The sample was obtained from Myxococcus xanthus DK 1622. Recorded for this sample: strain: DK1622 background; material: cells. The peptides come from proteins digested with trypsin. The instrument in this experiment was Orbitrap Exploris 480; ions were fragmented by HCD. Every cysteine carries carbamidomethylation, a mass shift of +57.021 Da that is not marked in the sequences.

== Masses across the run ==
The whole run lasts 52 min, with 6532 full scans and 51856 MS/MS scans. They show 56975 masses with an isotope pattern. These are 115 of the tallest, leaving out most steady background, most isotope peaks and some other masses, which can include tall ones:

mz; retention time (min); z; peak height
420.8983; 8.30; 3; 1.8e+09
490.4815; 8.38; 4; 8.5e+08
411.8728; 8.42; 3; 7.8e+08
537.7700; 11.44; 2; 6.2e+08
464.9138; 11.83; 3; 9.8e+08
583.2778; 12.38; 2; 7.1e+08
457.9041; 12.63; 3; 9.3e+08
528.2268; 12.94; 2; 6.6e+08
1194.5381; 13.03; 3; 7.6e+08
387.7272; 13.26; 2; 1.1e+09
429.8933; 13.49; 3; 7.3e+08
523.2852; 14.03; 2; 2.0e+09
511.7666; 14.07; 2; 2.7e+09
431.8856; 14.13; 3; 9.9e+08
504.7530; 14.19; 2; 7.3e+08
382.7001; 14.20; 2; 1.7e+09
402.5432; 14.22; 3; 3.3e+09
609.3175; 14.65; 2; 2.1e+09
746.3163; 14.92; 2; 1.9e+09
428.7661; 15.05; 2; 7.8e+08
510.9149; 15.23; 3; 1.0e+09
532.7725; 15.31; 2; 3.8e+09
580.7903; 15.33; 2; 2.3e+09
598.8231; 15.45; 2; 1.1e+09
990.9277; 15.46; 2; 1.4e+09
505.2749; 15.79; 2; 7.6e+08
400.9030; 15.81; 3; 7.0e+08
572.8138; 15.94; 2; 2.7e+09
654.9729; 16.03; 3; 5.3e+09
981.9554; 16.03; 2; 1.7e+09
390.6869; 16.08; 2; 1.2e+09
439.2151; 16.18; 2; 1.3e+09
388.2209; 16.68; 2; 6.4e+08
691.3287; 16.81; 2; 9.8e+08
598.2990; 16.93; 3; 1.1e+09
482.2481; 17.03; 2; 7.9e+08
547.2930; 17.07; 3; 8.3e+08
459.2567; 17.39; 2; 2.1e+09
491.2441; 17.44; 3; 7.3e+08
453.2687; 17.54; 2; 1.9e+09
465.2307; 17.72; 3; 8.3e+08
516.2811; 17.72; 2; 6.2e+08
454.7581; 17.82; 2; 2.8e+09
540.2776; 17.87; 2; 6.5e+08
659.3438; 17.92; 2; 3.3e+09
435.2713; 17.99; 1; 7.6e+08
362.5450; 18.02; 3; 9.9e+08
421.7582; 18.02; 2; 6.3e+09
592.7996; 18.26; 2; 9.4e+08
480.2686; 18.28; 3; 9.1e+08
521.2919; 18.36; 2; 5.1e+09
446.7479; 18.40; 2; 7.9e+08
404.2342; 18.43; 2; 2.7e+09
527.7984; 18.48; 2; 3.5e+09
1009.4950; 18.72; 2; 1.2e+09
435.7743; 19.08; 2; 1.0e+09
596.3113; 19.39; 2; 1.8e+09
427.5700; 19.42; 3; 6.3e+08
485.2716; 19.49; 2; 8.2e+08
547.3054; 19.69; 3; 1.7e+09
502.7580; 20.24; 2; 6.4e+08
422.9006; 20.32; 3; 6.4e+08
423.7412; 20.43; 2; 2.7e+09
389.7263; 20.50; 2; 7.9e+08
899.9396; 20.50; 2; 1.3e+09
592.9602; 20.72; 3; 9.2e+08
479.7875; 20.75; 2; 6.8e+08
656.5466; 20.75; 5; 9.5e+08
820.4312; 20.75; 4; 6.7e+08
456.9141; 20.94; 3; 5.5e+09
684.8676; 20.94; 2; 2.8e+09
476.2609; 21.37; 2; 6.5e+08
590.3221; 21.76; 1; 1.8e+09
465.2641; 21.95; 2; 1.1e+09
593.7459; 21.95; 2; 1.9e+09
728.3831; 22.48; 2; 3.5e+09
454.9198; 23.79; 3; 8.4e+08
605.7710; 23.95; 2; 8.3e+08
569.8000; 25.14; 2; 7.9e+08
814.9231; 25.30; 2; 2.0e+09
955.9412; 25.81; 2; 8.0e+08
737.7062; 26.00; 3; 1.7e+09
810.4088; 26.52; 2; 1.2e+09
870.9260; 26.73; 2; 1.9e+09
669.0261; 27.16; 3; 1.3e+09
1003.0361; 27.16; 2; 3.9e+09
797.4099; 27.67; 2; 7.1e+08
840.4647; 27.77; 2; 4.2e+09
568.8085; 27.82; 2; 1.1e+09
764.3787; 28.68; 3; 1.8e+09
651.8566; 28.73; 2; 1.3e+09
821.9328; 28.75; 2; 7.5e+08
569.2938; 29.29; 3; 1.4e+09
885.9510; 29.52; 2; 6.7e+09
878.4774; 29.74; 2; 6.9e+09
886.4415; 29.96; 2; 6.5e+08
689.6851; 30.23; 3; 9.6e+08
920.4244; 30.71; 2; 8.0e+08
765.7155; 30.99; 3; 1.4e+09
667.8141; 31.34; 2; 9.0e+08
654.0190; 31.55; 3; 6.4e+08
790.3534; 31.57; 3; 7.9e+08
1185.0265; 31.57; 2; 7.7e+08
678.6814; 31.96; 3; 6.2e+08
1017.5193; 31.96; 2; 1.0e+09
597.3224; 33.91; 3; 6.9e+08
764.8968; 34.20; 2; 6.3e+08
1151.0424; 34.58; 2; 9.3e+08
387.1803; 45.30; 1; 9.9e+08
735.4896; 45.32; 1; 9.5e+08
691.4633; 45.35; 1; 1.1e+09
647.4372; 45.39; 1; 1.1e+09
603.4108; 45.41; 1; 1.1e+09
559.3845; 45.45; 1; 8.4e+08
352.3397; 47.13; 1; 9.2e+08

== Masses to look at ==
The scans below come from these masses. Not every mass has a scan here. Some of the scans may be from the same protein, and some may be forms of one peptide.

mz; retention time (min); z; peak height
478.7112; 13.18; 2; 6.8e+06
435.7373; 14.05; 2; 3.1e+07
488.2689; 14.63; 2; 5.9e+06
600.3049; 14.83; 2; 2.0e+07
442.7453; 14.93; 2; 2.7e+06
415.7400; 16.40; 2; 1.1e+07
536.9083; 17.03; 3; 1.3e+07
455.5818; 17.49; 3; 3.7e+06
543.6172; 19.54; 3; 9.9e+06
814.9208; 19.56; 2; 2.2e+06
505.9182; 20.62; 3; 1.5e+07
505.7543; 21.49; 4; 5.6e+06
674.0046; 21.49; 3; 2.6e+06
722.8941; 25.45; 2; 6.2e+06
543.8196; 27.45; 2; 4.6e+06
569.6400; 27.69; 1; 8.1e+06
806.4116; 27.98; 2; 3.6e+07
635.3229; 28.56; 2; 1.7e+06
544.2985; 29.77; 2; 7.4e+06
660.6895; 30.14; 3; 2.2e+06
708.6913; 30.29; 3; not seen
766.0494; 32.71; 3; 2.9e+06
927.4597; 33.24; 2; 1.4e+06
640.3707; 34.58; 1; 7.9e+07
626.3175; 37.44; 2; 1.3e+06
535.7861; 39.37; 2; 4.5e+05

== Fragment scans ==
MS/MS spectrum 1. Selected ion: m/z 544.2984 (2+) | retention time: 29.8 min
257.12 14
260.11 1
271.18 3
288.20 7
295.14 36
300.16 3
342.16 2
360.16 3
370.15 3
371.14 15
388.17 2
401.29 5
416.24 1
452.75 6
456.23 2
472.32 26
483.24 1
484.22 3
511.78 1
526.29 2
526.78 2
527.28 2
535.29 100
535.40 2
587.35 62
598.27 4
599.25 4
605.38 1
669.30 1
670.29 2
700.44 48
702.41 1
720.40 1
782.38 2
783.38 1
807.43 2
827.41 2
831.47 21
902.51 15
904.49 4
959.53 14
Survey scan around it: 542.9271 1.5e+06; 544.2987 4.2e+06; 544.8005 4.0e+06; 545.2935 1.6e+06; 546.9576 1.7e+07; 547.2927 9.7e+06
Suggested sequence: QGAMLDALLR
Confidence: confident
Peak identities:
y2: 288.20
y3: 401.29
y4: 472.32
y5: 587.35
y6: 700.44
y7: 831.47
y7^2+: 416.24
y8: 902.51
y9: 959.53
b3: 257.12
b4: 388.17
y2-NH3: 271.18
b4-H2O: 370.15
b4-NH3: 371.14
b5-H2O: 483.24
b5-NH3: 484.22
b6-H2O: 598.27
b6-NH3: 599.25
b7-H2O: 669.30
b7-NH3: 670.29
b8-H2O: 782.38
b8-NH3: 783.38
p-H2O^2+: 535.29
internal LDA: 300.16

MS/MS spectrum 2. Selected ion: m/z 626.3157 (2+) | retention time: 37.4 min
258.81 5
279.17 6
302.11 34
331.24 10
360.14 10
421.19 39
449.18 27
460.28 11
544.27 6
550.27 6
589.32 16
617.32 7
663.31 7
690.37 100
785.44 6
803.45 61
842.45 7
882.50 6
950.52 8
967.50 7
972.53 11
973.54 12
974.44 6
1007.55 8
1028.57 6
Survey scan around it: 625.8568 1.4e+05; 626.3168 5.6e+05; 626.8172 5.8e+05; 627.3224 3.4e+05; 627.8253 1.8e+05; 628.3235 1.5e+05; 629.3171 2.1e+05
Suggested sequence: FN[Ammonia-loss]GFITEELAK
Confidence: leaning
Peak identities:
y3: 331.24
y4: 460.28
y5: 589.32
y6: 690.37
y7: 803.45
y8: 950.52
y9: 1007.55
b3: 302.11
b4: 449.18
b6: 663.31
y7-H2O: 785.44
b5-H2O: 544.27
a4: 421.19
p-H2O^2+: 617.32
internal TEE: 360.14

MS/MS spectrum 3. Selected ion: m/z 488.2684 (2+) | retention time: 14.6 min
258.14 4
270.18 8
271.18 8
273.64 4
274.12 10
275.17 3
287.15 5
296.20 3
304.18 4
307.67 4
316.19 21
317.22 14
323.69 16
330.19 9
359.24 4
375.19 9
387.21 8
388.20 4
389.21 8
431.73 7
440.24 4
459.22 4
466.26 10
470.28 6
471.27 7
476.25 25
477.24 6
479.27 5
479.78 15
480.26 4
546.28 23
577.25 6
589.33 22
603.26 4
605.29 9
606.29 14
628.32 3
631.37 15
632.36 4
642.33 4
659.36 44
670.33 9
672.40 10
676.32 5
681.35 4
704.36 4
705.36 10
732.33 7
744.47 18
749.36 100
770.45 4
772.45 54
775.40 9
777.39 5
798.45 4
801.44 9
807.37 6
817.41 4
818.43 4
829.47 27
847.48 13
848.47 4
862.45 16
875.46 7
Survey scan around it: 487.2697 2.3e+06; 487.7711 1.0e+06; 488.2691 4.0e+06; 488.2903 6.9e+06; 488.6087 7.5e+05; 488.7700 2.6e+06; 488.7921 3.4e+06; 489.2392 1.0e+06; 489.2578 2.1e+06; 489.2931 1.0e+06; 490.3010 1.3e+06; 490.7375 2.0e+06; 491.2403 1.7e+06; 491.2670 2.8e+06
Suggested sequence: IICISNQK
Confidence: confident
Peak identities:
y2: 275.17
y3: 389.21
y4: 476.25
y5: 589.33
y6: 749.36
y6^2+: 375.19
y7: 862.45
y7^2+: 431.73
b3: 387.21
y2-NH3: 258.14
y4-NH3: 459.22
y6-NH3: 732.33

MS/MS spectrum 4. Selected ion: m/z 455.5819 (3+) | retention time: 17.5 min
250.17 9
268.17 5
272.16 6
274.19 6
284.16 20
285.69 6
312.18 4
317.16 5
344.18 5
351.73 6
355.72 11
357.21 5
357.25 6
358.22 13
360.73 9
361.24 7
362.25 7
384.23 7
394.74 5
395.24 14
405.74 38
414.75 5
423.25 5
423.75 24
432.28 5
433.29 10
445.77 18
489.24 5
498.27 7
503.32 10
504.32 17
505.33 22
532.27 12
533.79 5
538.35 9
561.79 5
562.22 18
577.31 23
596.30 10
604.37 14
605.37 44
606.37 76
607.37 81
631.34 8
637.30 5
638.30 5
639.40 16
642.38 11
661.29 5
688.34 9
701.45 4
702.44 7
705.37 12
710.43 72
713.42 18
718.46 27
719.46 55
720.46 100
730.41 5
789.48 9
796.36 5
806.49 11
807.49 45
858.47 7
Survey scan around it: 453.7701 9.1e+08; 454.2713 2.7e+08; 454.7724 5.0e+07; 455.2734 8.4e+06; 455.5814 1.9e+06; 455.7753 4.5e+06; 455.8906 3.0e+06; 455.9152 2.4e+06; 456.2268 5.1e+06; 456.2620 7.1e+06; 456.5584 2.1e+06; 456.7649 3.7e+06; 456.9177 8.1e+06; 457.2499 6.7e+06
Suggested sequence: ANIAHQVVEEVR
Confidence: fairly confident
Peak identities:
y2: 274.19
y4: 532.27
y5: 631.34
y6: 730.41
y7: 858.47
y8^2+: 498.27
y9^2+: 533.79

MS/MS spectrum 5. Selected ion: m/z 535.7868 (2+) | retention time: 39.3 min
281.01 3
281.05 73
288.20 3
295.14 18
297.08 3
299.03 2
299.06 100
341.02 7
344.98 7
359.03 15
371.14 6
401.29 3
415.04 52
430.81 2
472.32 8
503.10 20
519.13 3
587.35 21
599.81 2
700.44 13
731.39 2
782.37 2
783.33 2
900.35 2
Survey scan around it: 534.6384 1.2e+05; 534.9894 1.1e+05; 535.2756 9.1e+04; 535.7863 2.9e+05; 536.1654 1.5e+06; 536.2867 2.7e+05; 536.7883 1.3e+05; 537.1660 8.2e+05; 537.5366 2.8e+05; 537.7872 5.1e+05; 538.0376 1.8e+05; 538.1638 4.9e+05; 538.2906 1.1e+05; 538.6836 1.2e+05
Against scan 1, this peptide measures about 17.02 Da lighter. Shared peaks include that scan's y2, y3, y4, y5 and y6. Shifted by that mass: that scan's b4 to 371.14.
Suggested sequence: [Gln->pyro-Glu]-QGAMLDALLR
Confidence: fairly confident
Peak identities:
y2: 288.20
y3: 401.29
y4: 472.32
y5: 587.35
y6: 700.44
b4: 371.14

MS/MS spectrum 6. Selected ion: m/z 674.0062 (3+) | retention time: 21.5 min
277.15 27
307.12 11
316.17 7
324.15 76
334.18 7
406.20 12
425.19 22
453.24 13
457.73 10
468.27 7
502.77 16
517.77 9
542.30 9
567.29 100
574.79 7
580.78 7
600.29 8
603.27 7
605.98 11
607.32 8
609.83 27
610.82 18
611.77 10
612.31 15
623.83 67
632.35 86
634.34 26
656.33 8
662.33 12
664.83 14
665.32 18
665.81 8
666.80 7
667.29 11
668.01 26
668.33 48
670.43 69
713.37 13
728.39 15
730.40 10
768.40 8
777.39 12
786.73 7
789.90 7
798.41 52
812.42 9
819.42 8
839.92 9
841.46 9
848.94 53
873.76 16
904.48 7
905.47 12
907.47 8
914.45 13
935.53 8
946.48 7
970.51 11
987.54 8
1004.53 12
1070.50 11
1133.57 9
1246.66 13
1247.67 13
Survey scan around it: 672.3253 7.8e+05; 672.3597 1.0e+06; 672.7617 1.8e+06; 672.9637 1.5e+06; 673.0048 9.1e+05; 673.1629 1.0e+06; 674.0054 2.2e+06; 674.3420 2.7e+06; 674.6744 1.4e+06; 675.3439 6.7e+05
Suggested sequence: WHTPEETGFHQPILTAR
Confidence: fairly confident
Peak identities:
y6: 670.43
y8^2+: 468.27
y14^2+: 798.41
y15^2+: 848.94
b2: 324.15
b3: 425.19
b10^2+: 611.77
y14-NH3^2+: 789.90
y15-H2O^2+: 839.92
b11-H2O^2+: 666.80
b11-NH3^2+: 667.29
b16-H2O^2+: 914.45
p-H2O^3+: 668.01
p-NH3^3+: 668.33

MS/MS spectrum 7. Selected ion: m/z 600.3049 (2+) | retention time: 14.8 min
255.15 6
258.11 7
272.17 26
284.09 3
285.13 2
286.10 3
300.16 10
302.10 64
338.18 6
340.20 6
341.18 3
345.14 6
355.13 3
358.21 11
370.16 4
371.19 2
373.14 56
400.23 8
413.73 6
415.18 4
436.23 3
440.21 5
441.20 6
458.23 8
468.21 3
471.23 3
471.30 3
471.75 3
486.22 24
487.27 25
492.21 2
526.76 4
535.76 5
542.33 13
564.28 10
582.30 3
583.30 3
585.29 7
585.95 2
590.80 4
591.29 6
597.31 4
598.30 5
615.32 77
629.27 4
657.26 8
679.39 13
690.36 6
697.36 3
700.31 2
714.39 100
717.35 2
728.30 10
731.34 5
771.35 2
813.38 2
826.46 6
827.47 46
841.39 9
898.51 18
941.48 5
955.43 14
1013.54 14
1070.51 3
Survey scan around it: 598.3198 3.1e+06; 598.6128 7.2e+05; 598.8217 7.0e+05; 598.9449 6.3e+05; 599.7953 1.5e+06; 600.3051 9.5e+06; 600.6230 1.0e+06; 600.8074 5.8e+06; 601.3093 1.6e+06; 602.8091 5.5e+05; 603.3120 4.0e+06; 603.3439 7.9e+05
Suggested sequence: DADALVQSQPR
Confidence: confident
Peak identities:
y2: 272.17
y3: 400.23
y4: 487.27
y5: 615.32
y6: 714.39
y7: 827.47
y8: 898.51
y9: 1013.54
b3: 302.10
b4: 373.14
b5: 486.22
b6: 585.29
y2-NH3: 255.15
y5-H2O: 597.31
y6-NH3: 697.36
b3-H2O: 284.09
b4-H2O: 355.13
b5-H2O: 468.21
a4: 345.14
a5: 458.23
internal ADA: 258.11
internal DAL: 300.16
internal ADAL: 371.19

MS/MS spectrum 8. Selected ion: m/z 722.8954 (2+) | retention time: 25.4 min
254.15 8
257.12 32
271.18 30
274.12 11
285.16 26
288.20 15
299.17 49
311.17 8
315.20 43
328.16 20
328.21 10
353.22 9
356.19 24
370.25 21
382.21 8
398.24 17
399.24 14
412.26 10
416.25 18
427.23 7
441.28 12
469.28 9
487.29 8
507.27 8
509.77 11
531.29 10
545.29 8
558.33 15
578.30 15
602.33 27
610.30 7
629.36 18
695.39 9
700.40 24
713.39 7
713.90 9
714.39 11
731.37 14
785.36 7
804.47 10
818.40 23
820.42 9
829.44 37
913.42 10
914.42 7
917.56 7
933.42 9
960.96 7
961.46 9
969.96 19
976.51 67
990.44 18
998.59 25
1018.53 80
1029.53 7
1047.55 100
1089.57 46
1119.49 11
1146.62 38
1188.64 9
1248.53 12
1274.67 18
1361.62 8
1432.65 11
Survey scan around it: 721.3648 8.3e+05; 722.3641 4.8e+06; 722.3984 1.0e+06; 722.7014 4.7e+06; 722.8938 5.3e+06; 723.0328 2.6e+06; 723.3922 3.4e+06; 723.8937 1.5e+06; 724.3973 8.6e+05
Suggested sequence: GIGAVAFEAAAATPAK
Confidence: confident
Peak identities:
y3: 315.20
y4: 416.25
y5: 487.29
y6: 558.33
y7: 629.36
y8: 700.40
y9: 829.44
y10: 976.51
y11: 1047.55
y12: 1146.62
y14: 1274.67
b4: 299.17
b5: 398.24
b6: 469.28
b12: 1029.53
a4: 271.18
a6: 441.28
p-H2O^2+: 713.90
p-NH3^2+: 714.39
internal AAAA: 285.16

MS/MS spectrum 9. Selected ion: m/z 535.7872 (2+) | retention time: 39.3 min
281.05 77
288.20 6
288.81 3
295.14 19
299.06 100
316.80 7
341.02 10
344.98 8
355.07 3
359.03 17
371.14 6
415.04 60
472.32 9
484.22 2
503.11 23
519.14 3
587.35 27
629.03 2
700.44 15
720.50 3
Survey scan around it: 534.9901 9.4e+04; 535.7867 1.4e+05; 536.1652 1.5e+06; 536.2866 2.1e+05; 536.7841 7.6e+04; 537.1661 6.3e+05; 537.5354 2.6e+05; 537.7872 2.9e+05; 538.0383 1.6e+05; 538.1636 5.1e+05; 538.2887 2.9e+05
The same precursor as scan 5 and at about the same time. The peaks in common include that scan's b4, y2, y4, y5 and y6.
Suggested sequence: [Gln->pyro-Glu]-QGAMLDALLR
Confidence: fairly confident
Peak identities:
y2: 288.20
y4: 472.32
y5: 587.35
y6: 700.44
b4: 371.14
b5: 484.22

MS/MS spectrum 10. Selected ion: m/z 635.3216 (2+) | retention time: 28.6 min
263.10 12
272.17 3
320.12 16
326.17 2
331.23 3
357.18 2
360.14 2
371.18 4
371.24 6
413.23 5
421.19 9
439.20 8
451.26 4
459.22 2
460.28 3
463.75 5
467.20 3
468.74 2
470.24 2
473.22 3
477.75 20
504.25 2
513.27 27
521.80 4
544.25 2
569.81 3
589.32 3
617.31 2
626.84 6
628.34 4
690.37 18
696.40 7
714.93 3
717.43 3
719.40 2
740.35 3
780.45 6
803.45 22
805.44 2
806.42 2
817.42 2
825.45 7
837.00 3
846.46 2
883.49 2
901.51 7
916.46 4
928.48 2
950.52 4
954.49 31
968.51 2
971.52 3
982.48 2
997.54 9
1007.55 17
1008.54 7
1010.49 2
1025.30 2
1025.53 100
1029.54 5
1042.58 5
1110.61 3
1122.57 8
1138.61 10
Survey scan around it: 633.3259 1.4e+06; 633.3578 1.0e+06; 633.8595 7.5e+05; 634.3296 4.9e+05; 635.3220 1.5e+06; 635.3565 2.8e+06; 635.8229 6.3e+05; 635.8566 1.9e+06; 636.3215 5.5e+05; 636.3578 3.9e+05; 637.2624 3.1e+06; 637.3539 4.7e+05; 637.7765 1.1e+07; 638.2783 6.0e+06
Suggested sequence: FN[Deamidated]GFITEELAK
Confidence: confident
Peak identities:
y3: 331.23
y4: 460.28
y5: 589.32
y6: 690.37
y7: 803.45
y8: 950.52
y9: 1007.55
y10: 1122.57
b2: 263.10
b3: 320.12
b4: 467.20
a4: 439.20
internal TEE: 360.14
internal ITEE: 473.22

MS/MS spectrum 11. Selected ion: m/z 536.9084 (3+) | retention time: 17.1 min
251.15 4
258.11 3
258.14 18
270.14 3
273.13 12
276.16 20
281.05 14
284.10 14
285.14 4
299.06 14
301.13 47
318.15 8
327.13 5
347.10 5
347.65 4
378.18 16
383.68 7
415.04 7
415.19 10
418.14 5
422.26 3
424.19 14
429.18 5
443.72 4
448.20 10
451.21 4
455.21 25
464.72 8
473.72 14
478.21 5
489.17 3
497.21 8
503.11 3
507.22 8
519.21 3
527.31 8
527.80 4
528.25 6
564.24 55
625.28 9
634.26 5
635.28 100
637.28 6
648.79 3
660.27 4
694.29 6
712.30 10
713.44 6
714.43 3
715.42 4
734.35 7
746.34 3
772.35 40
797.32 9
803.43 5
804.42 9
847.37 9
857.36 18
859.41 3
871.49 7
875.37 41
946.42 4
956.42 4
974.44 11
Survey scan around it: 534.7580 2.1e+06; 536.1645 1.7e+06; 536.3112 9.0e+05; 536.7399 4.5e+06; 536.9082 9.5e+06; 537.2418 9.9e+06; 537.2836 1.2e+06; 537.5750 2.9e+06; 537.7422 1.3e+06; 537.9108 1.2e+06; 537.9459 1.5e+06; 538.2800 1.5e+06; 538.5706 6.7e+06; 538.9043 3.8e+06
Suggested sequence: GGTPHFDYVAGECAK
Confidence: confident
Peak identities:
y3: 378.18
y4: 507.22
y5: 564.24
y6: 635.28
y6^2+: 318.15
y7: 734.35
y11^2+: 648.79
b7: 712.30
b8: 875.37
b9: 974.44
b7-H2O: 694.29
b7-H2O^2+: 347.65
b8-H2O: 857.36
b8-H2O^2+: 429.18
b9-H2O: 956.42
a8: 847.37
internal AGE: 258.11
internal GEC: 347.10
internal AGEC: 418.14
internal PHFDY: 660.27
Apparently also in the isolation window: YHFFSDEK [z=2] - y2 276.16, b2 301.13, b3 448.20, y4 478.21, y5 625.28, y6 772.35, b6 797.32

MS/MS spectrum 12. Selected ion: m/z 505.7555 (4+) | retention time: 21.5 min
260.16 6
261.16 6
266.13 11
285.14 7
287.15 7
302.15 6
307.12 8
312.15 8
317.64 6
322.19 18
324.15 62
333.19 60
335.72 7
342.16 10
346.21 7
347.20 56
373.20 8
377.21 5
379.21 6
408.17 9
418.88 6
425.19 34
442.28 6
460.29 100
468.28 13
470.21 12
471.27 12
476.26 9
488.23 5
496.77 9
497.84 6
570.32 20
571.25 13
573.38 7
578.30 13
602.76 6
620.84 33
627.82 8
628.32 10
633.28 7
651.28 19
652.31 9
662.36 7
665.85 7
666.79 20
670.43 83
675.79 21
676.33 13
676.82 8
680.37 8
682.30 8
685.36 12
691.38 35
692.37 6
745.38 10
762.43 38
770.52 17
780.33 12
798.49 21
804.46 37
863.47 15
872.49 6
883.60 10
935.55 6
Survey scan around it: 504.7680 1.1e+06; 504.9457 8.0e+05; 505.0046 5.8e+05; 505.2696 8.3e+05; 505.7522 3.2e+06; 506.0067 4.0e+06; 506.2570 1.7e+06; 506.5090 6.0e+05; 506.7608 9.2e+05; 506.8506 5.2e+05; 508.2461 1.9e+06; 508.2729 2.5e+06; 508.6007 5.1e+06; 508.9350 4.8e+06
Same neutral mass as scan 6, in a different charge state and at about the same time. Recurring here: scan 6's b2, b3, y6 and y8^2+.
Suggested sequence: WHTPEETGFHQPILTAR
Confidence: confident
Peak identities:
y3: 347.20
y4: 460.29
y5: 573.38
y6: 670.43
y6^2+: 335.72
y7: 798.49
y8: 935.55
y8^2+: 468.28
y10^2+: 570.32
y11^2+: 620.84
y12^2+: 685.36
b2: 324.15
b3: 425.19
b5: 651.28
b6: 780.33
b11^2+: 675.79
y4-H2O: 442.28
b5-H2O: 633.28
b10-H2O^2+: 602.76
b11-H2O^2+: 666.79
internal HQ: 266.13
internal FH: 285.14
internal GFH: 342.16
internal HQPI: 476.26

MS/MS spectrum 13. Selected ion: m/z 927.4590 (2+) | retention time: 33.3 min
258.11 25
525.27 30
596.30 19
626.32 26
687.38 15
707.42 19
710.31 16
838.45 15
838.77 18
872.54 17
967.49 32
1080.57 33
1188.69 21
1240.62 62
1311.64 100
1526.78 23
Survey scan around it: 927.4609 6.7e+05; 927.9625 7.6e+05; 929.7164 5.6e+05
Suggested sequence: GAEATLACIEMVNLYAK
Confidence: fairly confident
Peak identities:
y6: 707.42
y7: 838.45
y8: 967.49
y9: 1080.57
y10: 1240.62
y11: 1311.64
b3: 258.11
b6-H2O: 525.27
b7-H2O: 596.30

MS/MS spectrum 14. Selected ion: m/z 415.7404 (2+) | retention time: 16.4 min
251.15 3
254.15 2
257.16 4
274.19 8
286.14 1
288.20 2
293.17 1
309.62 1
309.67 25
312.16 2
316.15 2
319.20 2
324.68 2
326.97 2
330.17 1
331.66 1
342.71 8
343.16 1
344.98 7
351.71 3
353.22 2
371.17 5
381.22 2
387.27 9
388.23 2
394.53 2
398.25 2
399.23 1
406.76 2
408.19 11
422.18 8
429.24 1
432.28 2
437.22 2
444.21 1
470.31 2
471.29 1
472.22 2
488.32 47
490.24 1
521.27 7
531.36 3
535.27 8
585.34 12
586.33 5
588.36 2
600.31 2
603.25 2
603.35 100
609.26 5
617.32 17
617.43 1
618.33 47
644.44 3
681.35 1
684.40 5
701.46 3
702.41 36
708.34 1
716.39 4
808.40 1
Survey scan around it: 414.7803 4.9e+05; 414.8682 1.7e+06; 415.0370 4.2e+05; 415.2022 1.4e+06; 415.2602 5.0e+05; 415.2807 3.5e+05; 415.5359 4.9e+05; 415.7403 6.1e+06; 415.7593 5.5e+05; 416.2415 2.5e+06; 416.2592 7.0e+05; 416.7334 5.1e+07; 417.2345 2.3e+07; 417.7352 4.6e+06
Suggested sequence: GAVDTLVR
Confidence: confident
Peak identities:
y2: 274.19
y3: 387.27
y4: 488.32
y5: 603.35
y6: 702.41
y6^2+: 351.71
b4: 343.16
y2-NH3: 257.16
y4-H2O: 470.31
y4-NH3: 471.29
y5-H2O: 585.34
y5-H2O^2+: 293.17
y6-H2O: 684.40
y6-H2O^2+: 342.71
internal DTL-H2O: 312.16
internal VDT: 316.15
internal DTL: 330.17

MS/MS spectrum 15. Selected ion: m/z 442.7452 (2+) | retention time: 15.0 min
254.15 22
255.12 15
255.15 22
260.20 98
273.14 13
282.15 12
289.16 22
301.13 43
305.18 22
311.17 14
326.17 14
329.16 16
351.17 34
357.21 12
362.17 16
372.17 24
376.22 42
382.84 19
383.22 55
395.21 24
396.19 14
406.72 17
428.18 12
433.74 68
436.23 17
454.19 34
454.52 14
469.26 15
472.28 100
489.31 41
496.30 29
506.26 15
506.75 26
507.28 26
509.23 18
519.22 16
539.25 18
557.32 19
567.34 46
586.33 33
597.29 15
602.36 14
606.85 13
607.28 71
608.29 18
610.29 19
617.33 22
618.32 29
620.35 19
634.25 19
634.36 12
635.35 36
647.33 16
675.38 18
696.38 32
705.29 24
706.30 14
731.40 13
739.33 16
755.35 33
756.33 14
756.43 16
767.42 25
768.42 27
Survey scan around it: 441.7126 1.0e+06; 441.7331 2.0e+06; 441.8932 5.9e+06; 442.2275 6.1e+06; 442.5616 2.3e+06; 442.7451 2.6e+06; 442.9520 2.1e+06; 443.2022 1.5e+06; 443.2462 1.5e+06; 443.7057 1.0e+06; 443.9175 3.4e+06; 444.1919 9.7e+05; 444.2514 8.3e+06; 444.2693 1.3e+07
Suggested sequence: QGLNPDLK
Confidence: confident
Peak identities:
y2: 260.20
y4: 472.28
y5: 586.33
y7: 756.43
y3-H2O: 357.21
b3-NH3: 282.15
b4-H2O: 395.21
b4-NH3: 396.19
b6-H2O: 607.28
p-H2O^2+: 433.74
internal PDL: 326.17
Apparently also in the isolation window: QAIDEAEALHAR [z=3] - y3 383.22, y4 496.30, y5 567.34, y6 696.38, y7 767.42

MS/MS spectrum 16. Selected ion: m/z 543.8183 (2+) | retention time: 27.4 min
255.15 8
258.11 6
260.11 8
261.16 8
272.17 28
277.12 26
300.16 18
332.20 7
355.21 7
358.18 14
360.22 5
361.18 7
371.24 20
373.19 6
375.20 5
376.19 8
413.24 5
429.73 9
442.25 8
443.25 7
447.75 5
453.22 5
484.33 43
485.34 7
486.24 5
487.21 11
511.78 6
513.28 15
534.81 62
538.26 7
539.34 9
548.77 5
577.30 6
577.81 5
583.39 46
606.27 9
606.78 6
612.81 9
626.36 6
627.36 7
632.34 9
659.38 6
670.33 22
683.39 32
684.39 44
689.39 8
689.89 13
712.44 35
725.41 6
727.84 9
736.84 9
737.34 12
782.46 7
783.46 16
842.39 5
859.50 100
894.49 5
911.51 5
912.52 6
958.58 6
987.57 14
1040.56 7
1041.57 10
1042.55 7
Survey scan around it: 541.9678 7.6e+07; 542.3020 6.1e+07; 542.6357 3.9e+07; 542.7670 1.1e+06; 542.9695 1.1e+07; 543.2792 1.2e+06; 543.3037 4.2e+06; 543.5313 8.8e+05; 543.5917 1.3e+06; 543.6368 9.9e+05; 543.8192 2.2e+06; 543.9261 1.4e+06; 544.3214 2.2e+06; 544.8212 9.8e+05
Suggested sequence: QVFEVIVPR
Confidence: confident
Peak identities:
y2: 272.17
y3: 371.24
y4: 484.33
y5: 583.39
y6: 712.44
y7: 859.50
y8: 958.58
b8: 912.52
y2-NH3: 255.15
b3-NH3: 358.18
b4-H2O: 486.24
p-H2O^2+: 534.81
internal FE: 277.12
internal VFE: 376.19

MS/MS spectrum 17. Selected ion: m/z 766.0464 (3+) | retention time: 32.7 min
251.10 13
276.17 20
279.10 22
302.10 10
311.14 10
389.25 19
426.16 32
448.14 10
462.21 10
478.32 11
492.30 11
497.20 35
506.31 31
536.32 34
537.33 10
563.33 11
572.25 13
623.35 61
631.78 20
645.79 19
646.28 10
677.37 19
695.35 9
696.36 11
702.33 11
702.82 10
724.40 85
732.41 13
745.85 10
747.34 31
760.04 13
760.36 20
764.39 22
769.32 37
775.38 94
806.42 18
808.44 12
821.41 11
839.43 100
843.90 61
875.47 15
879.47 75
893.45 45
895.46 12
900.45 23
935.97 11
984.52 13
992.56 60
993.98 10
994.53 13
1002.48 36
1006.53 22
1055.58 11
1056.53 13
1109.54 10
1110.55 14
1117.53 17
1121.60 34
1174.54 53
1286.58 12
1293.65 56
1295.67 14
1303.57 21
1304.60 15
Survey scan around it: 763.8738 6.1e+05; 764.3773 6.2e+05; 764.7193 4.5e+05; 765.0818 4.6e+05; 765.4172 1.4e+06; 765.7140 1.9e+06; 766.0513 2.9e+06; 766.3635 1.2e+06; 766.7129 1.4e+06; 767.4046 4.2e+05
Suggested sequence: none found
Seems to contain ions of: AILAHPEFIEGDYDTSFLTR [z=3] - y2 276.17, y3 389.25, b5 506.31, y4 536.32, y5 623.35, y6 724.40, b7 732.41, y7 839.43, b8 879.47, b9 992.56, y8 1002.48, b10 1121.60, y10 1174.54, b12 1293.65

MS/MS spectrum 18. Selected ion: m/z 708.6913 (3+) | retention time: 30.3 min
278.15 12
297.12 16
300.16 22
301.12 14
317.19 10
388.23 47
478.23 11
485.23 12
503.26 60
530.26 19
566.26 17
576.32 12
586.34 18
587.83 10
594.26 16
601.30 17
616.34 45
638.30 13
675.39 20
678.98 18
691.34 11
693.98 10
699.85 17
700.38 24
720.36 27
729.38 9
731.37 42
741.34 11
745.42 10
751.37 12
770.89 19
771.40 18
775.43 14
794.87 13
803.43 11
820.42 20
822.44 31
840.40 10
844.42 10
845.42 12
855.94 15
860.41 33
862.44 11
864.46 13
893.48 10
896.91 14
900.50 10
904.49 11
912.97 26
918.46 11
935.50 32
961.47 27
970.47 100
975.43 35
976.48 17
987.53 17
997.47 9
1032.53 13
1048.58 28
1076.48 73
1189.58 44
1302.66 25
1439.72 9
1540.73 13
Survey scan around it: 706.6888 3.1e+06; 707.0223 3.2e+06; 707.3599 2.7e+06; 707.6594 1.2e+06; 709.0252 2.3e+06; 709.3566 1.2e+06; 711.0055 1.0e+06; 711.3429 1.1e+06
Suggested sequence: ALDNAVTHLLTDEDLDAAAR
Confidence: confident
Peak identities:
y3: 317.19
y4: 388.23
y5: 503.26
y6: 616.34
y7: 731.37
y8: 860.41
y9: 975.43
y10: 1076.48
y11: 1189.58
y12: 1302.66
y13: 1439.72
y13^2+: 720.36
y14: 1540.73
y14^2+: 770.89
y15^2+: 820.42
y16^2+: 855.94
y17^2+: 912.97
y18^2+: 970.47
b5: 485.23
b9: 935.50
b10: 1048.58
y3-NH3: 300.16
y18-H2O^2+: 961.47
b9-NH3: 918.46
internal DNA: 301.12

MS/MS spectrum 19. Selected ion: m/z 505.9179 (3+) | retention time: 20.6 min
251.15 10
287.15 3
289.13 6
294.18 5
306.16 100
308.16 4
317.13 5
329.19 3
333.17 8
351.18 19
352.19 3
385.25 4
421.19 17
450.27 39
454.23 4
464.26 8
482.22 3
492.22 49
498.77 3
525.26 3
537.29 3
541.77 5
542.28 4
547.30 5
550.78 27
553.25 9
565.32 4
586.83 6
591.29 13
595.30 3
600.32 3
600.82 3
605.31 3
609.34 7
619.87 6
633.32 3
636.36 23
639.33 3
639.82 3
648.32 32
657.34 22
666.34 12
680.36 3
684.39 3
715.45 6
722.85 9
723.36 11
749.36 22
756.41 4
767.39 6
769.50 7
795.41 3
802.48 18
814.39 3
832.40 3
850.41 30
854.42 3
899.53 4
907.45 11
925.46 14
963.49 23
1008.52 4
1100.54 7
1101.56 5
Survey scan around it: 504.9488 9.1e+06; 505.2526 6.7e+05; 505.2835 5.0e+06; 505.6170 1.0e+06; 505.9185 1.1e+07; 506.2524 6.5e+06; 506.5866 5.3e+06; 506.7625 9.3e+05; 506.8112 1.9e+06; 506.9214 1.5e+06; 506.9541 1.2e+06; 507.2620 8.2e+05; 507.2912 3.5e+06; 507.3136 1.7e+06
Suggested sequence: AMNVHLTTGVADMR
Confidence: confident
Peak identities:
y2: 306.16
y3: 421.19
y4: 492.22
y5: 591.29
y6: 648.32
y7: 749.36
y8: 850.41
y9: 963.49
y10: 1100.54
y10^2+: 550.78
y11^2+: 600.32
y12^2+: 657.34
y13^2+: 722.85
b3: 317.13
b5: 553.25
b6: 666.34
b7: 767.39
b9: 925.46
y8-H2O: 832.40
y10-H2O^2+: 541.77
b9-H2O: 907.45
b9-H2O^2+: 454.23
a3: 289.13
a5: 525.26
internal HL: 251.15
internal NVH: 351.18
internal NVHL: 464.26
internal MNVH: 482.22
y11^2+ isotope: 600.82
y13^2+ isotope: 723.36

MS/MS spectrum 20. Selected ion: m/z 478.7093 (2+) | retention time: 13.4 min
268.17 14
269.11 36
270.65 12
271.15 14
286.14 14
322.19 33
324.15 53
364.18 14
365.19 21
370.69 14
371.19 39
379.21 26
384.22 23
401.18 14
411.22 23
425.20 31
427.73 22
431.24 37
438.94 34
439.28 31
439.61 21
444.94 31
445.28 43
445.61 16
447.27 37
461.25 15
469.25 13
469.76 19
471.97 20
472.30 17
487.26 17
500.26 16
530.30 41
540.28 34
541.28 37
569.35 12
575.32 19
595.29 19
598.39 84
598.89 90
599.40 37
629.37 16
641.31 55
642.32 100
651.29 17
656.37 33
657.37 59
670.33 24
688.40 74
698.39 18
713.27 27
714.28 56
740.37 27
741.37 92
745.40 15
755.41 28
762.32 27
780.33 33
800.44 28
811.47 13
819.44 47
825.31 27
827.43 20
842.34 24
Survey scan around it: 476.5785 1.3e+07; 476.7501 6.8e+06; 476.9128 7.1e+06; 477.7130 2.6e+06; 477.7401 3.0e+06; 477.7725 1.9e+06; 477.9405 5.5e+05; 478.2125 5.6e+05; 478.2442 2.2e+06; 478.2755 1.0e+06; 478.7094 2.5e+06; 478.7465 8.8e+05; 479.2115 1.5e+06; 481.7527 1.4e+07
Suggested sequence: WHTPEETG
Confidence: doubtful
Peak identities:
b2: 324.15
b3: 425.20
b5: 651.29
b6: 780.33
b6-H2O: 762.32

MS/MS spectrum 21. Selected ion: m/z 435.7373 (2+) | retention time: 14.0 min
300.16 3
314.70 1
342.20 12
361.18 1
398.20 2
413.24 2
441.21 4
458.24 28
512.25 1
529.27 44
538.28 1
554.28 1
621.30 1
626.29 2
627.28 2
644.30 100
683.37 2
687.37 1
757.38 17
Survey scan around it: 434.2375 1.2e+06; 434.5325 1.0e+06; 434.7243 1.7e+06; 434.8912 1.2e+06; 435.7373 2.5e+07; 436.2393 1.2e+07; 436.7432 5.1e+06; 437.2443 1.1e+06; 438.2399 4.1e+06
Suggested sequence: LLDAPEGR
Confidence: confident
Peak identities:
y3: 361.18
y4: 458.24
y5: 529.27
y6: 644.30
y7: 757.38
b3: 342.20
b4: 413.24
y4-NH3: 441.21
y5-NH3: 512.25
y6-H2O: 626.29
y6-NH3: 627.28
internal LDA: 300.16

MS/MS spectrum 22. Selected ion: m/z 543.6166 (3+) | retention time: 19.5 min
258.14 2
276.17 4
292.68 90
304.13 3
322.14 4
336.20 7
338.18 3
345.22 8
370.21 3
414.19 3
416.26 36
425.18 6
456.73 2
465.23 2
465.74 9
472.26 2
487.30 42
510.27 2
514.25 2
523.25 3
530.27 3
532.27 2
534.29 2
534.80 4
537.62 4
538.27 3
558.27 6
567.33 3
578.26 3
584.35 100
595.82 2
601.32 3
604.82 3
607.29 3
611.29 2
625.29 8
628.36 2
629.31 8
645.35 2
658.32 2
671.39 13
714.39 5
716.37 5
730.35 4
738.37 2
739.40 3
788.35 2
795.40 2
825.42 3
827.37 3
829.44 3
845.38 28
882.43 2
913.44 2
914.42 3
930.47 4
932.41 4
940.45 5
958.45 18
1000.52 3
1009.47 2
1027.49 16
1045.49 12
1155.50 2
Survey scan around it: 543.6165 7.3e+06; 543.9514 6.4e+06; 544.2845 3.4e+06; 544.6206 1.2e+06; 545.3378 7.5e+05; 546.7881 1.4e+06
Suggested sequence: GYTVHATDLSPAAVAR
Confidence: confident
Peak identities:
y3: 345.22
y4: 416.26
y5: 487.30
y6: 584.35
y6^2+: 292.68
y7: 671.39
y7^2+: 336.20
y12^2+: 604.82
b3: 322.14
b5: 558.27
b6: 629.31
b7: 730.35
b8: 845.38
b9: 958.45
b10: 1045.49
b10^2+: 523.25
y6-NH3: 567.33
y12-H2O^2+: 595.82
y13-H2O^2+: 645.35
b3-H2O: 304.13
b6-H2O: 611.29
b8-H2O: 827.37
b8-H2O^2+: 414.19
b9-H2O: 940.45
b10-H2O: 1027.49
b10-H2O^2+: 514.25
a5: 530.27
a9: 930.47
internal TVH: 338.18
internal HATD: 425.18

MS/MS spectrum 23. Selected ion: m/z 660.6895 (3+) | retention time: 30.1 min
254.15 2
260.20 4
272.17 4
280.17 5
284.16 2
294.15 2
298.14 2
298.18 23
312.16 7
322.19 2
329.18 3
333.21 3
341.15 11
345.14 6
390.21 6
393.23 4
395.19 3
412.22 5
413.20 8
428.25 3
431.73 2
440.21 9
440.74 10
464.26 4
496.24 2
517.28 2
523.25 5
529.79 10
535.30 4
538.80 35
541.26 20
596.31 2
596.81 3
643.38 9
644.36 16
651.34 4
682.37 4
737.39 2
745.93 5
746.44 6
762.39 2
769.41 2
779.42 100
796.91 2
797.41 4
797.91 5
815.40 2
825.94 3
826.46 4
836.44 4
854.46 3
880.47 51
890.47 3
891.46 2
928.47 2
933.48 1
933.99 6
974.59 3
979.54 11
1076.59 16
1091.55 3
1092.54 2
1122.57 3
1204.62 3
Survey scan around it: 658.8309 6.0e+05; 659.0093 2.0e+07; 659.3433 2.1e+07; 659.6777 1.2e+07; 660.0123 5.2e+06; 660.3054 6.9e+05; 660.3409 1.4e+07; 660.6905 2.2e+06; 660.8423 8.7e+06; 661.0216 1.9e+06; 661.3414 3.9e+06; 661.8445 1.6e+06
Suggested sequence: LSECPSFGKPIILYDIK
Confidence: fairly confident
Peak identities:
y2: 260.20
y8: 974.59
y13^2+: 745.93
y14^2+: 825.94
y15^2+: 890.47
y16^2+: 933.99
y6-H2O: 746.44
b3-H2O: 312.16

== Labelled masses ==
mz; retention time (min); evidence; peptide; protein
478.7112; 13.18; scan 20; WHTPEETG (only a guess); Methyltransferase domain-containing protein (Q1CWP2), if the peptide is right
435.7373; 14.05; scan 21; LLDAPEGR; Methyltransferase domain-containing protein (Q1CWP2)
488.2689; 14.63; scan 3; IICISNQK; parA
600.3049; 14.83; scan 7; DADALVQSQPR; Methyltransferase domain-containing protein (Q1CWP2)
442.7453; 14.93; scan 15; QGLNPDLK; parA
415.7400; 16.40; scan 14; GAVDTLVR; ribH
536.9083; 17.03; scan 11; GGTPHFDYVAGECAK; ribH
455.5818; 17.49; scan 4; ANIAHQVVEEVR; parA
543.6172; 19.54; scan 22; GYTVHATDLSPAAVAR; Methyltransferase domain-containing protein (Q1CWP2)
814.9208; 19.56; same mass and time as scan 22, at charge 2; GYTVHATDLSPAAVAR; Methyltransferase domain-containing protein (Q1CWP2)
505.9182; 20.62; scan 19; AMNVHLTTGVADMR; Methyltransferase domain-containing protein (Q1CWP2)
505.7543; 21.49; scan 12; WHTPEETGFHQPILTAR; Methyltransferase domain-containing protein (Q1CWP2)
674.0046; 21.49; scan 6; WHTPEETGFHQPILTAR; Methyltransferase domain-containing protein (Q1CWP2)
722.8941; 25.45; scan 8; GIGAVAFEAAAATPAK; ribH
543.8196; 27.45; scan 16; QVFEVIVPR; parA
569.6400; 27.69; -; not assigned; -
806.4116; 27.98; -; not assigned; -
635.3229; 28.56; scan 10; FN[Deamidated]GFITEELAK; ribH
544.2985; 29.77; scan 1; QGAMLDALLR; Methyltransferase domain-containing protein (Q1CWP2)
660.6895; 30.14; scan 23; LSECPSFGKPIILYDIK; parA
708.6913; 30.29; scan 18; ALDNAVTHLLTDEDLDAAAR; Methyltransferase domain-containing protein (Q1CWP2)
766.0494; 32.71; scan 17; not assigned; -
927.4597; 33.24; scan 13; GAEATLACIEMVNLYAK; ribH
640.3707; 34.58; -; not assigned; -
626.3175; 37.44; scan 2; FN[Ammonia-loss]GFITEELAK (uncertain); ribH, if the peptide is right
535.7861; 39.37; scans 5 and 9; [Gln->pyro-Glu]-QGAMLDALLR; Methyltransferase domain-containing protein (Q1CWP2)

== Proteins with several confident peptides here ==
- Scans 1, 5, 6, 7, 9, 12, 18, 19, 21 and 22: 7 peptides of Methyltransferase domain-containing protein (MXAN_7068, Q1CWP2). These scans cover residues 42-51, 79-94, 101-114, 129-148, 166-176, 182-189 and 250-266 of its 268 residues. Scan 20 may belong here too.
- Scans 3, 4, 15, 16 and 23: 5 peptides of Chromosome partitioning protein ParA (parA, Q1CVJ3). These scans cover residues 24-31, 190-197, 210-221, 227-235 and 239-255 of its 283 residues.
- Scans 8, 10, 11, 13 and 14: 5 peptides of 6,7-dimethyl-8-ribityllumazine synthase (ribH, Q1D349). These scans cover residues 23-41, 85-115 and 142-158 of its 167 residues. Scan 2 may belong here too.